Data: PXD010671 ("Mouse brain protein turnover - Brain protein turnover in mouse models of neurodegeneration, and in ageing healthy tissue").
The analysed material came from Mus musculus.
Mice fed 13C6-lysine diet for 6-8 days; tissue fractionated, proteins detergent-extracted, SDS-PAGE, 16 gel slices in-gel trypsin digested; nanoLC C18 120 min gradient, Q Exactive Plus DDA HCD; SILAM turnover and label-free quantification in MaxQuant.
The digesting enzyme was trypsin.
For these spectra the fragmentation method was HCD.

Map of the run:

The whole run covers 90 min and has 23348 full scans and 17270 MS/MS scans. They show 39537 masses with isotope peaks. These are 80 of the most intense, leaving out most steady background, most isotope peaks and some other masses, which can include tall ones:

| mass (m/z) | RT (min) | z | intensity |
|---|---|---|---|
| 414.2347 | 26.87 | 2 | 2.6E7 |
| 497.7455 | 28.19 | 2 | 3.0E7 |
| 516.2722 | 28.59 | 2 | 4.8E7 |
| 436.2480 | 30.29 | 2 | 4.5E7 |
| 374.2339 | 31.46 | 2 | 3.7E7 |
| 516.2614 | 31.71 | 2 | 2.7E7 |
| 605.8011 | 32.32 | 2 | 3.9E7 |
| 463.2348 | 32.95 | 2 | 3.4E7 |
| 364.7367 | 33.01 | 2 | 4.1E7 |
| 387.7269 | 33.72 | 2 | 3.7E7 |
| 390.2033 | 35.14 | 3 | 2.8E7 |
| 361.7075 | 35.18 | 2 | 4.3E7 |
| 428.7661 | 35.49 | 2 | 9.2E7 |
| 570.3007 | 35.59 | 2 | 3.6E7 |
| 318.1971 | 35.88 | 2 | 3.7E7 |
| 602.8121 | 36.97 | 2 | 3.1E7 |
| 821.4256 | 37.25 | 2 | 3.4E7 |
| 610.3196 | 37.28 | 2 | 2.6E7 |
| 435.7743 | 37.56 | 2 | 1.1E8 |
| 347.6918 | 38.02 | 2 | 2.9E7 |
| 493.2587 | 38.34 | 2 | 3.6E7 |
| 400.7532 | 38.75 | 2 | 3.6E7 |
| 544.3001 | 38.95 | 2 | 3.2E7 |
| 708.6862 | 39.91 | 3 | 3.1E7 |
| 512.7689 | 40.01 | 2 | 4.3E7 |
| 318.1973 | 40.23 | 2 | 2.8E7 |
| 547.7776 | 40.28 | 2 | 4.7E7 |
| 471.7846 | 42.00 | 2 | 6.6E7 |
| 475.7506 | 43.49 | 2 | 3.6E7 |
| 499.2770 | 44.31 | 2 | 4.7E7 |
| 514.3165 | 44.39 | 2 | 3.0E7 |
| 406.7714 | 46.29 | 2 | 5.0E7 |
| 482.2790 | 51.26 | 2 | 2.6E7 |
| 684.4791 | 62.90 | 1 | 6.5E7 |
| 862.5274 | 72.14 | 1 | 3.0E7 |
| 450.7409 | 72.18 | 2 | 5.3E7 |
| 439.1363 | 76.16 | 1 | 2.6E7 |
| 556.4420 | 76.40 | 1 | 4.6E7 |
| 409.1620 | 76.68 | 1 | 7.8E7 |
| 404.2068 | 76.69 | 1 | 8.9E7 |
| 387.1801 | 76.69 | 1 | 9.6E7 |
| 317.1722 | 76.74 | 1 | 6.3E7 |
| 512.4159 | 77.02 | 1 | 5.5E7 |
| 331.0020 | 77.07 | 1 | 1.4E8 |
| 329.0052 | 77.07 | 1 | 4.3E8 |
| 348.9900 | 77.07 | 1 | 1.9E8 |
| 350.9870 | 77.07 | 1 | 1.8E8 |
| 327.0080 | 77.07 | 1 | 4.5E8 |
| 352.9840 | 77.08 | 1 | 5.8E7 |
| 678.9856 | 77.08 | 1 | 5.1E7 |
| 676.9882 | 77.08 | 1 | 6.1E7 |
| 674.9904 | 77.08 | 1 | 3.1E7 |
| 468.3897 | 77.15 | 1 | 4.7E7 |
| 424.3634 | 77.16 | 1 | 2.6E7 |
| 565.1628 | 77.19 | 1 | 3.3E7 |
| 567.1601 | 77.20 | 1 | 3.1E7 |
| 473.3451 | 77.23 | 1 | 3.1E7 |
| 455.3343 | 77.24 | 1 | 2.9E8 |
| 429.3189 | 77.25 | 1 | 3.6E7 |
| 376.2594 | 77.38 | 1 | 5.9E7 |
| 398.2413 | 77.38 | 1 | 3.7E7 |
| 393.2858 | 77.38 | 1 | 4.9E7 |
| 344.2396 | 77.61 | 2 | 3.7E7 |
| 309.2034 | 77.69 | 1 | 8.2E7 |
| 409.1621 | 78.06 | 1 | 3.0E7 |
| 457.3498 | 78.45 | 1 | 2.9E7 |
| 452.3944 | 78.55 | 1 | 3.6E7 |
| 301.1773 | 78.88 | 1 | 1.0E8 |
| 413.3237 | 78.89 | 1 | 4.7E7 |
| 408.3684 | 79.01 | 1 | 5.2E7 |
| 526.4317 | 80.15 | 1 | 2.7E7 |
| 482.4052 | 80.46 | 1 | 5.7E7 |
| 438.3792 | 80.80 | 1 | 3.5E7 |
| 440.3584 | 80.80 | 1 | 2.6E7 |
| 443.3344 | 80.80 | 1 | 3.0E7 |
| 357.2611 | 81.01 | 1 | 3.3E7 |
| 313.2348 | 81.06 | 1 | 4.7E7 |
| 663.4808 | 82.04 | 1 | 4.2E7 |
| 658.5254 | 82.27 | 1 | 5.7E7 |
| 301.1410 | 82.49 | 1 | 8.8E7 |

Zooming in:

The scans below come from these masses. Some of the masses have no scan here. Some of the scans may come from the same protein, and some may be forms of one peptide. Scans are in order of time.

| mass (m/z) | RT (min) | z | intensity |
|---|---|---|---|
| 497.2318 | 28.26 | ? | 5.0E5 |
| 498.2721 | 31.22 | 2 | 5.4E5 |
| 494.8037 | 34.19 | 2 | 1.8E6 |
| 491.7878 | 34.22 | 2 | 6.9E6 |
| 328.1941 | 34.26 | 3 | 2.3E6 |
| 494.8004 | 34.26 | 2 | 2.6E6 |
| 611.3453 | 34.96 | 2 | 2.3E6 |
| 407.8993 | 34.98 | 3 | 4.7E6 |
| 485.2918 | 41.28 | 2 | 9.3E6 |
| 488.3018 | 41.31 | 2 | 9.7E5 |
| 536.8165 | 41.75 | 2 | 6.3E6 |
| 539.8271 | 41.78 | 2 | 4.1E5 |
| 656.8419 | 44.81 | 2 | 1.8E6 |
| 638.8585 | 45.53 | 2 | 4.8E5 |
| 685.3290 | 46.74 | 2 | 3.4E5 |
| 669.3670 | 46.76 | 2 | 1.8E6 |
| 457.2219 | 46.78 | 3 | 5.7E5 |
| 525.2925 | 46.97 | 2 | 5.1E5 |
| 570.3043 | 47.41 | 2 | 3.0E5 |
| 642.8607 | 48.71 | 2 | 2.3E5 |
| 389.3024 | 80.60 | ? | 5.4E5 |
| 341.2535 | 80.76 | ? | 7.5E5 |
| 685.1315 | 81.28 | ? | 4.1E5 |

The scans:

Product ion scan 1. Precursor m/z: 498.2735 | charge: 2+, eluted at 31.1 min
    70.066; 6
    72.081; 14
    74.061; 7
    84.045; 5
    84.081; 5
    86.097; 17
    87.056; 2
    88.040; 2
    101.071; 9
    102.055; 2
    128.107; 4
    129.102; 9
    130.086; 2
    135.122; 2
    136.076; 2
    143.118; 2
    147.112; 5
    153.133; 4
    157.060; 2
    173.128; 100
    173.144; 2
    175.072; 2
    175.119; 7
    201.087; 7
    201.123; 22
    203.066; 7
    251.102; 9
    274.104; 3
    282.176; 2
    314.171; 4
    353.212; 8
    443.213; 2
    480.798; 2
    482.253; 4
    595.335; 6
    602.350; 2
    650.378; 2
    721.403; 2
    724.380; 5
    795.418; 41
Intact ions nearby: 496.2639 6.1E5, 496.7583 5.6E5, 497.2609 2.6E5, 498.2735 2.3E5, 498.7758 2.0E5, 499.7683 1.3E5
Match: TVAELEAEK(+6), 0.99
Peak identities:
    70.066; 6 "unassigned"
    72.081; 14 "V immonium"
    74.061; 7 "a1+"
    84.045; 5 "E-H2O immonium"
    84.081; 5 "unassigned"
    86.097; 17 "L/I immonium"
    87.056; 2 "unassigned"
    88.040; 2 "unassigned"
    101.071; 9 "unassigned"
    102.055; 2 "E immonium"
    128.107; 4 "unassigned"
    129.102; 9 "unassigned"
    130.086; 2 "unassigned"
    135.122; 2 "y1-H2O+"
    136.076; 2 "unassigned"
    143.118; 2 "unassigned"
    147.112; 5 "unassigned"
    153.133; 4 "y1+"
    157.060; 2 "unassigned"
    173.128; 100 "a2+"
    173.144; 2 "unassigned"
    175.072; 2 "unassigned"
    175.119; 7 "unassigned"
    201.087; 7 "internal AE"
    201.123; 22 "b2+"
    203.066; 7 "unassigned"
    251.102; 9 "unassigned"
    274.104; 3 "unassigned"
    282.176; 2 "y2+"
    314.171; 4 "internal AEL"
    353.212; 8 "y3+"
    443.213; 2 "internal AELE"
    480.798; 2 "unassigned"
    482.253; 4 "y4+"
    595.335; 6 "y5+"
    602.350; 2 "unassigned"
    650.378; 2 "unassigned"
    721.403; 2 "unassigned"
    724.380; 5 "y6+"
    795.418; 41 "y7+"

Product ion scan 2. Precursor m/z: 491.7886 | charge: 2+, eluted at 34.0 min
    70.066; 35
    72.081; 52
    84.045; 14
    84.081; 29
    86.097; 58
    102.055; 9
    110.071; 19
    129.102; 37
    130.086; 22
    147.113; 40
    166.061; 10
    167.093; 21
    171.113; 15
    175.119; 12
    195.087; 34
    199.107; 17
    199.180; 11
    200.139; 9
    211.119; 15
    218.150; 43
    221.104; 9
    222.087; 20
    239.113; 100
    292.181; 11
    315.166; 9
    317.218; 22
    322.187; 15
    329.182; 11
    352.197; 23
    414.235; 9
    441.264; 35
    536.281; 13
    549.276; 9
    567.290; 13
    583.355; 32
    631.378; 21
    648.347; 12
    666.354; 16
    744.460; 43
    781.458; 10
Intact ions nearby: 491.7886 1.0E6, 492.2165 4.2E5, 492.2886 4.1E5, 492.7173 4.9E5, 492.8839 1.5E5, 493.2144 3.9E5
Match: THINTVVAK, 0.99
Peak identities:
    70.066; 35 "unassigned"
    72.081; 52 "V immonium"
    84.045; 14 "unassigned"
    84.081; 29 "K-NH3 immonium"
    86.097; 58 "L/I immonium"
    102.055; 9 "unassigned"
    110.071; 19 "H immonium"
    129.102; 37 "y1-H2O+"
    130.086; 22 "y1-NH3+"
    147.113; 40 "y1+"
    166.061; 10 "unassigned"
    167.093; 21 "unassigned"
    171.113; 15 "internal VA"
    175.119; 12 "unassigned"
    195.087; 34 "unassigned"
    199.107; 17 "unassigned"
    199.180; 11 "unassigned"
    200.139; 9 "y2-H2O+"
    211.119; 15 "a2+"
    218.150; 43 "y2+"
    221.104; 9 "b2-H2O+"
    222.087; 20 "unassigned"
    239.113; 100 "b2+"
    292.181; 11 "unassigned"
    315.166; 9 "internal NTV"
    317.218; 22 "y3+"
    322.187; 15 "unassigned"
    329.182; 11 "internal INT"
    352.197; 23 "b3+"
    414.235; 9 "internal NTVV"
    441.264; 35 "y8++"
    536.281; 13 "unassigned"
    549.276; 9 "b5-H2O+"
    567.290; 13 "b5+"
    583.355; 32 "unassigned"
    631.378; 21 "y6+"
    648.347; 12 "b6-H2O+"
    666.354; 16 "b6+"
    744.460; 43 "y7+"
    781.458; 10 "unassigned"

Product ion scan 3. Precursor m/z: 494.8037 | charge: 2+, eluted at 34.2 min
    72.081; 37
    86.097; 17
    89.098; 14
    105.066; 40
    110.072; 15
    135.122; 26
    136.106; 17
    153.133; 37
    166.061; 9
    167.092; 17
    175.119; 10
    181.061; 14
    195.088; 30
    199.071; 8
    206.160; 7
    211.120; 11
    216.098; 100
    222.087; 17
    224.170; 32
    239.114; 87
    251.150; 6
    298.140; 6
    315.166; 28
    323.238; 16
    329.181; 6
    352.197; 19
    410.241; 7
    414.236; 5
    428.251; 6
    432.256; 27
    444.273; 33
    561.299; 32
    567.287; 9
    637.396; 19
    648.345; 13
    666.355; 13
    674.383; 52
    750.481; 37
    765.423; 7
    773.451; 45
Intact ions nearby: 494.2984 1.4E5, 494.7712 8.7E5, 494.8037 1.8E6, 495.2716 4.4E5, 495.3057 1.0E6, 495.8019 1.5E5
Against scan 2, the neutral mass is about 6.03 Da heavier. Shared peaks include scan 2's b2+, b3+, b5+ and b6+. Shifted by that mass, divided by the ion's charge: scan 2's y6+ to 637.396, y7+ to 750.481, y8++ to 444.273.
Match: THINTVVAK(+6), 0.90
Peak identities:
    72.081; 37 "V immonium"
    86.097; 17 "L/I immonium"
    89.098; 14 "unassigned"
    105.066; 40 "unassigned"
    110.072; 15 "H immonium"
    135.122; 26 "y1-H2O+"
    136.106; 17 "y1-NH3+"
    153.133; 37 "y1+"
    166.061; 9 "unassigned"
    167.092; 17 "unassigned"
    175.119; 10 "unassigned"
    181.061; 14 "unassigned"
    195.088; 30 "unassigned"
    199.071; 8 "unassigned"
    206.160; 7 "y2-H2O+"
    211.120; 11 "a2+"
    216.098; 100 "internal NT"
    222.087; 17 "unassigned"
    224.170; 32 "y2+"
    239.114; 87 "b2+"
    251.150; 6 "internal HI"
    298.140; 6 "unassigned"
    315.166; 28 "internal NTV"
    323.238; 16 "y3+"
    329.181; 6 "internal INT"
    352.197; 19 "b3+"
    410.241; 7 "unassigned"
    414.236; 5 "internal NTVV"
    428.251; 6 "internal INTV"
    432.256; 27 "unassigned"
    444.273; 33 "y8++"
    561.299; 32 "unassigned"
    567.287; 9 "b5+"
    637.396; 19 "y6+"
    648.345; 13 "b6-H2O+"
    666.355; 13 "b6+"
    674.383; 52 "unassigned"
    750.481; 37 "y7+"
    765.423; 7 "b7+"
    773.451; 45 "unassigned"

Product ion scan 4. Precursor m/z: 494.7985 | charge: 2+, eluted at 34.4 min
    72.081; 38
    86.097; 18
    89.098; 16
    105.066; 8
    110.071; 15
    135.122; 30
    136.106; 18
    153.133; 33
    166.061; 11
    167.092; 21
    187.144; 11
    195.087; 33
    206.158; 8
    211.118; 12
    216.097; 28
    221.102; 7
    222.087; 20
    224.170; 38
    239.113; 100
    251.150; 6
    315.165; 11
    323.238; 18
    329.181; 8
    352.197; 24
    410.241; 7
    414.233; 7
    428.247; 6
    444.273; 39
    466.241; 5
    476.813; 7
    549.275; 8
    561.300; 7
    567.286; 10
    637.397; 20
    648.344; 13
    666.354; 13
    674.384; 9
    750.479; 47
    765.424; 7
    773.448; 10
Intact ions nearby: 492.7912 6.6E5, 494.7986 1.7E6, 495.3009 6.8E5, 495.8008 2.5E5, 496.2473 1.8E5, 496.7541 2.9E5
The same precursor as scan 3 and at about the same time. Recurring here: scan 3's b6+, b7+, y1+, y2+, y3+, y6+, y7+ and y8++.
Match: THINTVVAK(+6), 0.99
Peak identities:
    72.081; 38 "V immonium"
    86.097; 18 "L/I immonium"
    89.098; 16 "unassigned"
    105.066; 8 "unassigned"
    110.071; 15 "H immonium"
    135.122; 30 "y1-H2O+"
    136.106; 18 "y1-NH3+"
    153.133; 33 "y1+"
    166.061; 11 "unassigned"
    167.092; 21 "unassigned"
    187.144; 11 "unassigned"
    195.087; 33 "unassigned"
    206.158; 8 "y2-H2O+"
    211.118; 12 "a2+"
    216.097; 28 "internal NT"
    221.102; 7 "b2-H2O+"
    222.087; 20 "unassigned"
    224.170; 38 "y2+"
    239.113; 100 "b2+"
    251.150; 6 "internal HI"
    315.165; 11 "internal NTV"
    323.238; 18 "y3+"
    329.181; 8 "internal INT"
    352.197; 24 "b3+"
    410.241; 7 "unassigned"
    414.233; 7 "internal NTVV"
    428.247; 6 "internal INTV"
    444.273; 39 "y8++"
    466.241; 5 "b4+"
    476.813; 7 "unassigned"
    549.275; 8 "b5-H2O+"
    561.300; 7 "unassigned"
    567.286; 10 "b5+"
    637.397; 20 "y6+"
    648.344; 13 "b6-H2O+"
    666.354; 13 "b6+"
    674.384; 9 "unassigned"
    750.479; 47 "y7+"
    765.424; 7 "b7+"
    773.448; 10 "unassigned"

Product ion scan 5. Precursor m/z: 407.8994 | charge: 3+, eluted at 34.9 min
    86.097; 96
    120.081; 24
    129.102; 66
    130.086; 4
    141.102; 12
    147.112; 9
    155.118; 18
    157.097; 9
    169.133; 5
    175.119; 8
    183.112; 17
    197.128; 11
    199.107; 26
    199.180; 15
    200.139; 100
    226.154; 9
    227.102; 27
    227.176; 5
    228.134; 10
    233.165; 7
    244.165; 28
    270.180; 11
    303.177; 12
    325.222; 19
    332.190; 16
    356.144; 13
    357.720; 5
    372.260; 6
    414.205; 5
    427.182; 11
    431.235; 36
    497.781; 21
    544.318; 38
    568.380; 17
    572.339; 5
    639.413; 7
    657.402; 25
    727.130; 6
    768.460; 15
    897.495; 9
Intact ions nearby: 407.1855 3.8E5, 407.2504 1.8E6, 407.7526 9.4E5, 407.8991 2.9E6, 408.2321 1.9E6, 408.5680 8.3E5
Match: NIPEEAPVKPK, 0.99
Peak identities:
    86.097; 96 "L/I immonium"
    120.081; 24 "unassigned"
    129.102; 66 "y1-H2O+"
    130.086; 4 "y1-NH3+"
    141.102; 12 "unassigned"
    147.112; 9 "y1+"
    155.118; 18 "unassigned"
    157.097; 9 "unassigned"
    169.133; 5 "internal PV-CO"
    175.119; 8 "unassigned"
    183.112; 17 "unassigned"
    197.128; 11 "internal PV"
    199.107; 26 "internal PE-CO"
    199.180; 15 "unassigned"
    200.139; 100 "a2+"
    226.154; 9 "y2-H2O+"
    227.102; 27 "internal PE"
    227.176; 5 "unassigned"
    228.134; 10 "b2+"
    233.165; 7 "unassigned"
    244.165; 28 "y2+"
    270.180; 11 "unassigned"
    303.177; 12 "unassigned"
    325.222; 19 "internal PVK"
    332.190; 16 "y9+++"
    356.144; 13 "internal PEE"
    357.720; 5 "unassigned"
    372.260; 6 "y3+"
    414.205; 5 "unassigned"
    427.182; 11 "internal PEEA"
    431.235; 36 "unassigned"
    497.781; 21 "y9++"
    544.318; 38 "unassigned"
    568.380; 17 "y5+"
    572.339; 5 "unassigned"
    639.413; 7 "y6+"
    657.402; 25 "unassigned"
    727.130; 6 "unassigned"
    768.460; 15 "y7+"
    897.495; 9 "y8+"

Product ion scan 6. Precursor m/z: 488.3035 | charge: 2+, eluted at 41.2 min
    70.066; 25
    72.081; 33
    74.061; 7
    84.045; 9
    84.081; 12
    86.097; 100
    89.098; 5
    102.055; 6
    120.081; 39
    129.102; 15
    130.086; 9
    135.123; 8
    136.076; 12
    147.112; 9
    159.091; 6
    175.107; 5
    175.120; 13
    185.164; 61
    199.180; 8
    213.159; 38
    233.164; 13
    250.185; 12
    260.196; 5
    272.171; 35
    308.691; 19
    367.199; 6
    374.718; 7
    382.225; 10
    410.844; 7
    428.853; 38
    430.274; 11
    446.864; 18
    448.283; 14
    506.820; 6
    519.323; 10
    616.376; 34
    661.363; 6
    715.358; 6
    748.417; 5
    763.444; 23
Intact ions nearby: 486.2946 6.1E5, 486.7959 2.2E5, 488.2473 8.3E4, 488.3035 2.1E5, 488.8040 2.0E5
Match: VIFPAPTPK(+6), 0.99
Peak identities:
    70.066; 25 "P immonium"
    72.081; 33 "V immonium"
    74.061; 7 "T immonium"
    84.045; 9 "unassigned"
    84.081; 12 "unassigned"
    86.097; 100 "L/I immonium"
    89.098; 5 "unassigned"
    102.055; 6 "unassigned"
    120.081; 39 "F immonium"
    129.102; 15 "unassigned"
    130.086; 9 "unassigned"
    135.123; 8 "y1-H2O+"
    136.076; 12 "unassigned"
    147.112; 9 "unassigned"
    159.091; 6 "unassigned"
    175.107; 5 "unassigned"
    175.120; 13 "unassigned"
    185.164; 61 "a2+"
    199.180; 8 "unassigned"
    213.159; 38 "b2+"
    233.164; 13 "unassigned"
    250.185; 12 "y2+"
    260.196; 5 "unassigned"
    272.171; 35 "unassigned"
    308.691; 19 "y6++"
    367.199; 6 "internal PAPT"
    374.718; 7 "unassigned"
    382.225; 10 "y7++"
    410.844; 7 "unassigned"
    428.853; 38 "unassigned"
    430.274; 11 "y4-H2O+"
    446.864; 18 "unassigned"
    448.283; 14 "y4+"
    506.820; 6 "unassigned"
    519.323; 10 "y5+"
    616.376; 34 "y6+"
    661.363; 6 "unassigned"
    715.358; 6 "unassigned"
    748.417; 5 "unassigned"
    763.444; 23 "y7+"

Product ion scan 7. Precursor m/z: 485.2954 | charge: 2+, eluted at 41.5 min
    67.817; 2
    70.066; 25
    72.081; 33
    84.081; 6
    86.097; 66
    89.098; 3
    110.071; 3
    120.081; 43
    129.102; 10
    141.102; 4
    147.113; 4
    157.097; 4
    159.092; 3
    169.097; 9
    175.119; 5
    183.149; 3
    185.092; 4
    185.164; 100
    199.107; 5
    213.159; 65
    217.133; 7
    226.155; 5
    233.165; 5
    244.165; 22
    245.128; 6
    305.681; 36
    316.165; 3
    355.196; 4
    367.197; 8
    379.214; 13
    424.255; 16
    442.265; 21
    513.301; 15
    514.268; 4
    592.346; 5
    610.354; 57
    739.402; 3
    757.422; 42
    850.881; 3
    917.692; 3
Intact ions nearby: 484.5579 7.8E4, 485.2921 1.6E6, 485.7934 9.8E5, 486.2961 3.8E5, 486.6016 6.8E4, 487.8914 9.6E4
Compared with scan 6, this peptide measures about 6.02 Da lighter. Recurring here: that scan's b2+. Moved by the same mass, divided by the ion's charge: scan 6's y2+ to 244.165, y4+ to 442.265, y5+ to 513.301, y6+ to 610.354, y6++ to 305.681.
Match: VIFPAPTPK, 0.99
Peak identities:
    67.817; 2 "unassigned"
    70.066; 25 "P immonium"
    72.081; 33 "V immonium"
    84.081; 6 "K-NH3 immonium"
    86.097; 66 "L/I immonium"
    89.098; 3 "unassigned"
    110.071; 3 "unassigned"
    120.081; 43 "F immonium"
    129.102; 10 "y1-H2O+"
    141.102; 4 "internal PA-CO"
    147.113; 4 "y1+"
    157.097; 4 "unassigned"
    159.092; 3 "unassigned"
    169.097; 9 "internal PA"
    175.119; 5 "unassigned"
    183.149; 3 "unassigned"
    185.092; 4 "unassigned"
    185.164; 100 "a2+"
    199.107; 5 "internal PT"
    213.159; 65 "b2+"
    217.133; 7 "internal FP-CO"
    226.155; 5 "y2-H2O+"
    233.165; 5 "unassigned"
    244.165; 22 "y2+"
    245.128; 6 "internal FP"
    305.681; 36 "y6++"
    316.165; 3 "internal FPA"
    355.196; 4 "unassigned"
    367.197; 8 "internal PAPT"
    379.214; 13 "y7++"
    424.255; 16 "y4-H2O+"
    442.265; 21 "y4+"
    513.301; 15 "y5+"
    514.268; 4 "unassigned"
    592.346; 5 "y6-H2O+"
    610.354; 57 "y6+"
    739.402; 3 "unassigned"
    757.422; 42 "y7+"
    850.881; 3 "unassigned"
    917.692; 3 "unassigned"

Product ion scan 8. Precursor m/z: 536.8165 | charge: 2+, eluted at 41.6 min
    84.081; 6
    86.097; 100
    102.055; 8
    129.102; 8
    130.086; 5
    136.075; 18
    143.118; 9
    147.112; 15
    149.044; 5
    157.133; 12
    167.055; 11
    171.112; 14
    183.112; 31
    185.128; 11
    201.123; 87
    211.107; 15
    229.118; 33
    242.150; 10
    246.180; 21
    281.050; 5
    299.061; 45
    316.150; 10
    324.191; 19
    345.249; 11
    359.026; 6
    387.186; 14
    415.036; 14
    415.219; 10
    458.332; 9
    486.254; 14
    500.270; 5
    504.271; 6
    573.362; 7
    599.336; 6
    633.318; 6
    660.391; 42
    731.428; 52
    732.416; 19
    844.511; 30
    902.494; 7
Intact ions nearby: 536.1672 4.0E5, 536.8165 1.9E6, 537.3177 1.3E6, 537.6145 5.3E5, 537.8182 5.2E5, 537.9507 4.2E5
Match: EVLASDLVVK, 0.99
Peak identities:
    84.081; 6 "K-NH3 immonium"
    86.097; 100 "L/I immonium"
    102.055; 8 "a1+"
    129.102; 8 "y1-H2O+"
    130.086; 5 "y1-NH3+"
    136.075; 18 "unassigned"
    143.118; 9 "unassigned"
    147.112; 15 "y1+"
    149.044; 5 "unassigned"
    157.133; 12 "internal LA-CO"
    167.055; 11 "unassigned"
    171.112; 14 "unassigned"
    183.112; 31 "unassigned"
    185.128; 11 "internal LA"
    201.123; 87 "a2+"
    211.107; 15 "b2-H2O+"
    229.118; 33 "b2+"
    242.150; 10 "unassigned"
    246.180; 21 "y2+"
    281.050; 5 "unassigned"
    299.061; 45 "unassigned"
    316.150; 10 "internal SDL"
    324.191; 19 "b3-H2O+"
    345.249; 11 "y3+"
    359.026; 6 "unassigned"
    387.186; 14 "internal LASD"
    415.036; 14 "unassigned"
    415.219; 10 "internal SDLV"
    458.332; 9 "y4+"
    486.254; 14 "unassigned"
    500.270; 5 "b5+"
    504.271; 6 "unassigned"
    573.362; 7 "y5+"
    599.336; 6 "unassigned"
    633.318; 6 "unassigned"
    660.391; 42 "y6+"
    731.428; 52 "y7+"
    732.416; 19 "unassigned"
    844.511; 30 "y8+"
    902.494; 7 "unassigned"

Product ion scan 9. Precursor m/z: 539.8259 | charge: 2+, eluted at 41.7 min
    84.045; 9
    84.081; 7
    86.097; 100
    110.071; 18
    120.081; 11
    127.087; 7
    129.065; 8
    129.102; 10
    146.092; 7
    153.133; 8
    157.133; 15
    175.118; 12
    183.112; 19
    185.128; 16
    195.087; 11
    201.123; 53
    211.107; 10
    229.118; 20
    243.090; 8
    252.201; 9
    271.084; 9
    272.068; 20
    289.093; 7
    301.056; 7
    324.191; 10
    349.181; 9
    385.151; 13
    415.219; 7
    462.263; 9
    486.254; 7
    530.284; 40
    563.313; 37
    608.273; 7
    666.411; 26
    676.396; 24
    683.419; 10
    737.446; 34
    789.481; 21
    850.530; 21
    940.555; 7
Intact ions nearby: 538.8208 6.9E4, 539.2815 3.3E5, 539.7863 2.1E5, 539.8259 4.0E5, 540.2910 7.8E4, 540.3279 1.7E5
Against scan 8, the neutral mass is about 6.02 Da heavier. The peaks in common include that scan's b2+. Moved by the same mass: scan 8's y1+ to 153.133, y2+ to 252.201, y6+ to 666.411, y7+ to 737.446, y8+ to 850.530.
Match: EVLASDLVVK(+6), 0.99
Peak identities:
    84.045; 9 "E-H2O immonium"
    84.081; 7 "unassigned"
    86.097; 100 "L/I immonium"
    110.071; 18 "unassigned"
    120.081; 11 "unassigned"
    127.087; 7 "unassigned"
    129.065; 8 "unassigned"
    129.102; 10 "unassigned"
    146.092; 7 "unassigned"
    153.133; 8 "y1+"
    157.133; 15 "internal LA-CO"
    175.118; 12 "unassigned"
    183.112; 19 "unassigned"
    185.128; 16 "internal LA"
    195.087; 11 "unassigned"
    201.123; 53 "a2+"
    211.107; 10 "b2-H2O+"
    229.118; 20 "b2+"
    243.090; 8 "unassigned"
    252.201; 9 "y2+"
    271.084; 9 "unassigned"
    272.068; 20 "unassigned"
    289.093; 7 "unassigned"
    301.056; 7 "unassigned"
    324.191; 10 "b3-H2O+"
    349.181; 9 "unassigned"
    385.151; 13 "unassigned"
    415.219; 7 "internal SDLV"
    462.263; 9 "unassigned"
    486.254; 7 "unassigned"
    530.284; 40 "unassigned"
    563.313; 37 "unassigned"
    608.273; 7 "unassigned"
    666.411; 26 "y6+"
    676.396; 24 "unassigned"
    683.419; 10 "unassigned"
    737.446; 34 "y7+"
    789.481; 21 "unassigned"
    850.530; 21 "y8+"
    940.555; 7 "unassigned"

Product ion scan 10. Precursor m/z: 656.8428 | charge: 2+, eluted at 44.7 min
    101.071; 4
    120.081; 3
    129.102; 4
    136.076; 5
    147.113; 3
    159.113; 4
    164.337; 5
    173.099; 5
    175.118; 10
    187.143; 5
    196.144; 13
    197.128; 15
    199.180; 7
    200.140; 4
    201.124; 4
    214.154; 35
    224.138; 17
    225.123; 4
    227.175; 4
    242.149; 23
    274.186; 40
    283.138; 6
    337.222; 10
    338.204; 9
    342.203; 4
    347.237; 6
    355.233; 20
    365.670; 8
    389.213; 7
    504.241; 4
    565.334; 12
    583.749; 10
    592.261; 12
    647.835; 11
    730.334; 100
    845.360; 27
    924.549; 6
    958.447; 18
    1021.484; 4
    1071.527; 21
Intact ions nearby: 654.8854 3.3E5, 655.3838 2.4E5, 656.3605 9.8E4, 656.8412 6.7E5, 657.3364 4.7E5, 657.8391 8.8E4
Match: QLLIDPEDDVR, 0.99
Peak identities:
    101.071; 4 "a1+"
    120.081; 3 "unassigned"
    129.102; 4 "unassigned"
    136.076; 5 "unassigned"
    147.113; 3 "unassigned"
    159.113; 4 "unassigned"
    164.337; 5 "unassigned"
    173.099; 5 "unassigned"
    175.118; 10 "y1+"
    187.143; 5 "unassigned"
    196.144; 13 "unassigned"
    197.128; 15 "unassigned"
    199.180; 7 "internal LL-CO"
    200.140; 4 "unassigned"
    201.124; 4 "unassigned"
    214.154; 35 "a2+"
    224.138; 17 "b2-H2O+"
    225.123; 4 "b2-NH3+"
    227.175; 4 "internal LL"
    242.149; 23 "b2+"
    274.186; 40 "y2+"
    283.138; 6 "unassigned"
    337.222; 10 "b3-H2O+"
    338.204; 9 "b3-NH3+"
    342.203; 4 "internal LID"
    347.237; 6 "unassigned"
    355.233; 20 "b3+"
    365.670; 8 "y6++"
    389.213; 7 "y3+"
    504.241; 4 "y4+"
    565.334; 12 "b5-H2O+"
    583.749; 10 "unassigned"
    592.261; 12 "unassigned"
    647.835; 11 "p-H2O++"
    730.334; 100 "y6+"
    845.360; 27 "y7+"
    924.549; 6 "unassigned"
    958.447; 18 "y8+"
    1021.484; 4 "b9-H2O+"
    1071.527; 21 "y9+"

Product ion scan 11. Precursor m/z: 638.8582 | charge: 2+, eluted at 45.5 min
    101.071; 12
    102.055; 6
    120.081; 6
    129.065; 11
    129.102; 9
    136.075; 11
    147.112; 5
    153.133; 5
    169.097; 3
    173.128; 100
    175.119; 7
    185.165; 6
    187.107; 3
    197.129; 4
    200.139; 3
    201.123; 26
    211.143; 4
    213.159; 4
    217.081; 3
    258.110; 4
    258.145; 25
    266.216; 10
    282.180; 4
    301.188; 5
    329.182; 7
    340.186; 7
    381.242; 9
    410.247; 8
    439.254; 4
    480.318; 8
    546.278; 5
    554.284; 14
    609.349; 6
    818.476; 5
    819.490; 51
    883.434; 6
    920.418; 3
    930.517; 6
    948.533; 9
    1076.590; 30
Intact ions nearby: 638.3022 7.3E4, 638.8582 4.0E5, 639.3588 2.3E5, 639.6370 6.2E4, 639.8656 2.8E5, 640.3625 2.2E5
Match: SLGAEPLEVDLK(+6), 0.99
Peak identities:
    101.071; 12 "internal GA-CO"
    102.055; 6 "E immonium"
    120.081; 6 "unassigned"
    129.065; 11 "internal GA"
    129.102; 9 "unassigned"
    136.075; 11 "unassigned"
    147.112; 5 "unassigned"
    153.133; 5 "y1+"
    169.097; 3 "unassigned"
    173.128; 100 "a2+"
    175.119; 7 "unassigned"
    185.165; 6 "unassigned"
    187.107; 3 "unassigned"
    197.129; 4 "unassigned"
    200.139; 3 "unassigned"
    201.123; 26 "b2+"
    211.143; 4 "internal PL"
    213.159; 4 "unassigned"
    217.081; 3 "unassigned"
    258.110; 4 "internal GAE"
    258.145; 25 "b3+"
    266.216; 10 "y2+"
    282.180; 4 "unassigned"
    301.188; 5 "a4+"
    329.182; 7 "b4+"
    340.186; 7 "internal EPL"
    381.242; 9 "y3+"
    410.247; 8 "y7++"
    439.254; 4 "internal PLEV"
    480.318; 8 "unassigned"
    546.278; 5 "unassigned"
    554.284; 14 "internal PLEVD"
    609.349; 6 "y5+"
    818.476; 5 "unassigned"
    819.490; 51 "y7+"
    883.434; 6 "unassigned"
    920.418; 3 "unassigned"
    930.517; 6 "y8-H2O+"
    948.533; 9 "y8+"
    1076.590; 30 "y10+"

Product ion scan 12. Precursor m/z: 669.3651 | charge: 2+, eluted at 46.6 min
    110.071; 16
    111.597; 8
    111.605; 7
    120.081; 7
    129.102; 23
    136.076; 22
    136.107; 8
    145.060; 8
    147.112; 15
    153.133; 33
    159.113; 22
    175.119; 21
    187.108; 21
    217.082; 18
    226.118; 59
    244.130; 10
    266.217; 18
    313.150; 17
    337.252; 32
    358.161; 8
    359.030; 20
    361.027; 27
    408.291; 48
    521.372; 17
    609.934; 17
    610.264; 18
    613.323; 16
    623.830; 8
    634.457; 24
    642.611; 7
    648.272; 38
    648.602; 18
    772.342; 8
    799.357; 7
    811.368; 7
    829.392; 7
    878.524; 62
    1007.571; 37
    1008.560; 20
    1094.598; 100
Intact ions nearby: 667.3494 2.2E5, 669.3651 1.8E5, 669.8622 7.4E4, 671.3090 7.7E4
Match: GSVSEDELIAAIK(+6), 0.99
Peak identities:
    110.071; 16 "unassigned"
    111.597; 8 "unassigned"
    111.605; 7 "unassigned"
    120.081; 7 "unassigned"
    129.102; 23 "unassigned"
    136.076; 22 "unassigned"
    136.107; 8 "y1-NH3+"
    145.060; 8 "b2+"
    147.112; 15 "unassigned"
    153.133; 33 "y1+"
    159.113; 22 "internal SV-CO"
    175.119; 21 "unassigned"
    187.108; 21 "internal SV"
    217.082; 18 "internal SE"
    226.118; 59 "b3-H2O+"
    244.130; 10 "b3+"
    266.217; 18 "y2+"
    313.150; 17 "b4-H2O+"
    337.252; 32 "y3+"
    358.161; 8 "internal DEL"
    359.030; 20 "unassigned"
    361.027; 27 "unassigned"
    408.291; 48 "y4+"
    521.372; 17 "y5+"
    609.934; 17 "unassigned"
    610.264; 18 "unassigned"
    613.323; 16 "unassigned"
    623.830; 8 "unassigned"
    634.457; 24 "y6+"
    642.611; 7 "unassigned"
    648.272; 38 "unassigned"
    648.602; 18 "unassigned"
    772.342; 8 "unassigned"
    799.357; 7 "unassigned"
    811.368; 7 "unassigned"
    829.392; 7 "unassigned"
    878.524; 62 "y8+"
    1007.571; 37 "y9+"
    1008.560; 20 "unassigned"
    1094.598; 100 "y10+"

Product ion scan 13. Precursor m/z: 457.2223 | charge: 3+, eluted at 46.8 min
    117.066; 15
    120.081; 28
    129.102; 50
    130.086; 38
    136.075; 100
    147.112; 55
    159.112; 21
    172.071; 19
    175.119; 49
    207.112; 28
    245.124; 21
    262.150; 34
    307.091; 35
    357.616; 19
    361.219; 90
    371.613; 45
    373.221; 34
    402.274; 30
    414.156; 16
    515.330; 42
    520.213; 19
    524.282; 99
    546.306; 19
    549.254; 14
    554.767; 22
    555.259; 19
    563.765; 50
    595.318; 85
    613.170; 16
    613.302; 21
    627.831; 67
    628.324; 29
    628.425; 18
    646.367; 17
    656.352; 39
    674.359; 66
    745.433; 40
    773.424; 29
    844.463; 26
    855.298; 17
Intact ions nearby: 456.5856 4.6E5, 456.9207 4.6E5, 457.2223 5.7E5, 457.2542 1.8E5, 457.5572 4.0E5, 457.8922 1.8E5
Match: GSVSEDELIAAIK with a calcium ion in place of two protons (+37.947 Da) (unlocalised), 0.90
Peak identities:
    117.066; 15 "a2+"
    120.081; 28 "unassigned"
    129.102; 50 "y1-H2O+"
    130.086; 38 "y1-NH3+"
    136.075; 100 "unassigned"
    147.112; 55 "y1+"
    159.112; 21 "unassigned"
    172.071; 19 "unassigned"
    175.119; 49 "unassigned"
    207.112; 28 "unassigned"
    245.124; 21 "unassigned"
    262.150; 34 "unassigned"
    307.091; 35 "unassigned"
    357.616; 19 "unassigned"
    361.219; 90 "unassigned"
    371.613; 45 "unassigned"
    373.221; 34 "unassigned"
    402.274; 30 "y4+"
    414.156; 16 "unassigned"
    515.330; 42 "unassigned"
    520.213; 19 "unassigned"
    524.282; 99 "unassigned"
    546.306; 19 "unassigned"
    549.254; 14 "unassigned"
    554.767; 22 "y10-H2O++"
    555.259; 19 "y10-NH3++"
    563.765; 50 "y10++"
    595.318; 85 "unassigned"
    613.170; 16 "b6+"
    613.302; 21 "y11++"
    627.831; 67 "unassigned"
    628.324; 29 "unassigned"
    628.425; 18 "unassigned"
    646.367; 17 "unassigned"
    656.352; 39 "unassigned"
    674.359; 66 "unassigned"
    745.433; 40 "unassigned"
    773.424; 29 "unassigned"
    844.463; 26 "unassigned"
    855.298; 17 "b8+"

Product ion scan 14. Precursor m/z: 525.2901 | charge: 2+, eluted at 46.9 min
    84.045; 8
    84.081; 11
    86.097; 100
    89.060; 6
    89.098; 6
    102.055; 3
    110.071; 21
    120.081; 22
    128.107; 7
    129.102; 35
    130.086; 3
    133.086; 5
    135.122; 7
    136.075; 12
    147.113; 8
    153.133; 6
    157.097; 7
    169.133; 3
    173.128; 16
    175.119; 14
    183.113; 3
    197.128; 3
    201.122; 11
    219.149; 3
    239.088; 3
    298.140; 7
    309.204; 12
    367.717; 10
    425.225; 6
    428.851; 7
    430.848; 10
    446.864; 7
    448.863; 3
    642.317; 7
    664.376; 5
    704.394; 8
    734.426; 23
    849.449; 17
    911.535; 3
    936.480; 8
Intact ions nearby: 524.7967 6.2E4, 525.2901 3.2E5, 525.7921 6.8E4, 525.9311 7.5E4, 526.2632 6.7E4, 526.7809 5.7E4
Match: LSDPANWLK(+6), 0.99
Peak identities:
    84.045; 8 "unassigned"
    84.081; 11 "unassigned"
    86.097; 100 "L/I immonium"
    89.060; 6 "unassigned"
    89.098; 6 "unassigned"
    102.055; 3 "unassigned"
    110.071; 21 "unassigned"
    120.081; 22 "unassigned"
    128.107; 7 "unassigned"
    129.102; 35 "unassigned"
    130.086; 3 "unassigned"
    133.086; 5 "unassigned"
    135.122; 7 "y1-H2O+"
    136.075; 12 "unassigned"
    147.113; 8 "unassigned"
    153.133; 6 "y1+"
    157.097; 7 "unassigned"
    169.133; 3 "unassigned"
    173.128; 16 "a2+"
    175.119; 14 "unassigned"
    183.113; 3 "b2-H2O+"
    197.128; 3 "unassigned"
    201.122; 11 "b2+"
    219.149; 3 "unassigned"
    239.088; 3 "unassigned"
    298.140; 7 "b3-H2O+"
    309.204; 12 "unassigned"
    367.717; 10 "y6++"
    425.225; 6 "y7++"
    428.851; 7 "unassigned"
    430.848; 10 "unassigned"
    446.864; 7 "unassigned"
    448.863; 3 "unassigned"
    642.317; 7 "unassigned"
    664.376; 5 "unassigned"
    704.394; 8 "unassigned"
    734.426; 23 "y6+"
    849.449; 17 "y7+"
    911.535; 3 "unassigned"
    936.480; 8 "y8+"

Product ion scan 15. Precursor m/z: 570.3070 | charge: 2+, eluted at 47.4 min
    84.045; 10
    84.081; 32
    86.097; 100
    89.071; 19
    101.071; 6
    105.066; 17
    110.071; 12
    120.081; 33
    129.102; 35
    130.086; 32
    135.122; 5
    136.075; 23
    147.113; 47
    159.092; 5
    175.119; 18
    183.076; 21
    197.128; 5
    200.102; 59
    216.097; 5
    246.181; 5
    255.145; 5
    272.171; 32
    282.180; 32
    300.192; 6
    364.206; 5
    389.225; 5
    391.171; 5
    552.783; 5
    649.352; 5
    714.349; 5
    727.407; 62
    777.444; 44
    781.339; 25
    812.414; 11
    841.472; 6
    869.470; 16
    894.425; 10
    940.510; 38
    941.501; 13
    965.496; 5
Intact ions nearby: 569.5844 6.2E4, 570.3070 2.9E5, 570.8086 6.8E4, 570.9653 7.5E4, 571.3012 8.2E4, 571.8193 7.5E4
Match: AQYPIADLVK, carrying a sodium ion in place of a proton (+21.982 Da) at an undetermined site, 0.90
Peak identities:
    84.045; 10 "Q-NH3 immonium"
    84.081; 32 "K-NH3 immonium"
    86.097; 100 "L/I immonium"
    89.071; 19 "unassigned"
    101.071; 6 "Q immonium"
    105.066; 17 "unassigned"
    110.071; 12 "unassigned"
    120.081; 33 "unassigned"
    129.102; 35 "y1-H2O+"
    130.086; 32 "y1-NH3+"
    135.122; 5 "unassigned"
    136.075; 23 "Y immonium"
    147.113; 47 "y1+"
    159.092; 5 "unassigned"
    175.119; 18 "unassigned"
    183.076; 21 "b2-NH3+"
    197.128; 5 "unassigned"
    200.102; 59 "b2+"
    216.097; 5 "unassigned"
    246.181; 5 "y2+"
    255.145; 5 "unassigned"
    272.171; 32 "unassigned"
    282.180; 32 "internal PIA"
    300.192; 6 "unassigned"
    364.206; 5 "unassigned"
    389.225; 5 "y7++"
    391.171; 5 "unassigned"
    552.783; 5 "unassigned"
    649.352; 5 "unassigned"
    714.349; 5 "unassigned"
    727.407; 62 "unassigned"
    777.444; 44 "y7+"
    781.339; 25 "b7+"
    812.414; 11 "unassigned"
    841.472; 6 "unassigned"
    869.470; 16 "unassigned"
    894.425; 10 "b8+"
    940.510; 38 "y8+"
    941.501; 13 "unassigned"
    965.496; 5 "unassigned"

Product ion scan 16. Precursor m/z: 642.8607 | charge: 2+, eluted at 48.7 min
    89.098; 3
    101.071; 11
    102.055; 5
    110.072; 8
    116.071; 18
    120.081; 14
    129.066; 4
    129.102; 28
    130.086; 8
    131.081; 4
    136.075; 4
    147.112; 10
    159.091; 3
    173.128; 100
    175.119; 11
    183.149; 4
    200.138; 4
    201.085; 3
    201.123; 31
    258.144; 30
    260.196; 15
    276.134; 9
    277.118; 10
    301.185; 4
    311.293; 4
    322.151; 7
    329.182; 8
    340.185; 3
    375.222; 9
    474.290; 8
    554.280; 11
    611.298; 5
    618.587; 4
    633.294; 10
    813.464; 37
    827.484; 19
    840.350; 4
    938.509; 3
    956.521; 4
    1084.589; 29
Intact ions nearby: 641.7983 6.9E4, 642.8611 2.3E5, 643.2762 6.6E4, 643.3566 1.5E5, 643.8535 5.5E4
Relative to scan 11, the neutral mass is about 8.00 Da heavier. The peaks in common include that scan's b2+, b3+ and b4+. Moved by the same mass: scan 11's y8+ to 956.521, y10+ to 1084.589.
Match: SLGAE(me)PLEVDLK, 0.65; SLGAEPLE(me)VDLK, 0.20
Peak identities, taking the likeliest candidate:
    89.098; 3 "unassigned"
    101.071; 11 "internal GA-CO"
    102.055; 5 "E immonium"
    110.072; 8 "unassigned"
    116.071; 18 "unassigned"
    120.081; 14 "unassigned"
    129.066; 4 "internal GA"
    129.102; 28 "y1-H2O+"
    130.086; 8 "y1-NH3+"
    131.081; 4 "unassigned"
    136.075; 4 "unassigned"
    147.112; 10 "y1+"
    159.091; 3 "unassigned"
    173.128; 100 "a2+"
    175.119; 11 "unassigned"
    183.149; 4 "unassigned"
    200.138; 4 "unassigned"
    201.085; 3 "unassigned"
    201.123; 31 "b2+"
    258.144; 30 "b3+"
    260.196; 15 "y2+"
    276.134; 9 "unassigned"
    277.118; 10 "unassigned"
    301.185; 4 "a4+"
    311.293; 4 "unassigned"
    322.151; 7 "unassigned"
    329.182; 8 "b4+"
    340.185; 3 "internal PLE"
    375.222; 9 "y3+"
    474.290; 8 "y4+"
    554.280; 11 "internal PLEVD"
    611.298; 5 "unassigned"
    618.587; 4 "unassigned"
    633.294; 10 "unassigned"
    813.464; 37 "y7+"
    827.484; 19 "unassigned"
    840.350; 4 "unassigned"
    938.509; 3 "y8-H2O+"
    956.521; 4 "y8+"
    1084.589; 29 "y10+"

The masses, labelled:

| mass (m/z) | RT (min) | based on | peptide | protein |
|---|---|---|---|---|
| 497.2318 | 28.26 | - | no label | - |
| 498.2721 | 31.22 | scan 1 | TVAELEAEK(+6) | Nnt |
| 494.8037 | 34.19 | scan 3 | THINTVVAK(+6) | Rtn1 |
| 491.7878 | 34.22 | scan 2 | THINTVVAK | Rtn1 |
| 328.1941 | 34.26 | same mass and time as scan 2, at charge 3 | THINTVVAK | Rtn1 |
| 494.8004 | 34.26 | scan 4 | THINTVVAK(+6) | Rtn1 |
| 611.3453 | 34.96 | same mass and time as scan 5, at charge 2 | NIPEEAPVKPK | Nnt |
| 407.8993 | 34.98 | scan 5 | NIPEEAPVKPK | Nnt |
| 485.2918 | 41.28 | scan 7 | VIFPAPTPK | Nnt |
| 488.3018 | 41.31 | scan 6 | VIFPAPTPK(+6) | Nnt |
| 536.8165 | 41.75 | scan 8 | EVLASDLVVK | Nnt |
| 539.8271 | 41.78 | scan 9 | EVLASDLVVK(+6) | Nnt |
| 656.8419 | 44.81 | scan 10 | QLLIDPEDDVR | Cdh2 (or a close relative) |
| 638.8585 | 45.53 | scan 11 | SLGAEPLEVDLK(+6) | Nnt |
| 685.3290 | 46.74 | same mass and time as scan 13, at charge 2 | GSVSEDELIAAIK plus a calcium ion in place of two protons (+37.947 Da), site not determined | Rtn1 |
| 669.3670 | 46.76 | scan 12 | GSVSEDELIAAIK(+6) | Rtn1 |
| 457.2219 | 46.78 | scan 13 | GSVSEDELIAAIK with a calcium ion in place of two protons (+37.947 Da); the site is not settled | Rtn1 |
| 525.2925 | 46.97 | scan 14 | LSDPANWLK(+6) | Cdh2 |
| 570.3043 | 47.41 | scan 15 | AQYPIADLVK + a sodium ion in place of a proton (+21.982 Da) (site open) | Nnt |
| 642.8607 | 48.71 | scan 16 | SLGAE(me)PLEVDLK (site uncertain) | Nnt |
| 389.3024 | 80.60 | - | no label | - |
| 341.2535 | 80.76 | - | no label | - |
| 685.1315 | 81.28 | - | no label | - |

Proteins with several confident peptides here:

- Scans 1, 5, 6, 7, 8, 9, 11, 15 and 16: 6 peptides of NAD(P) transhydrogenase, mitochondrial (Nnt, Q61941). These scans cover residues 118-127, 268-279, 434-462 and 940-949 of its 1086 residues.
- Scans 2, 3, 4, 12 and 13: 2 peptides of Reticulon-1 (Rtn1, Q8K0T0). These scans cover residues 349-361 and 759-767 of its 780 residues.
- Scans 10 and 14: 2 peptides of Cadherin-2 (Cdh2, P15116). These scans cover residues 537-545 and 757-767 of its 906 residues. 1 of the peptides could also come from a close relative.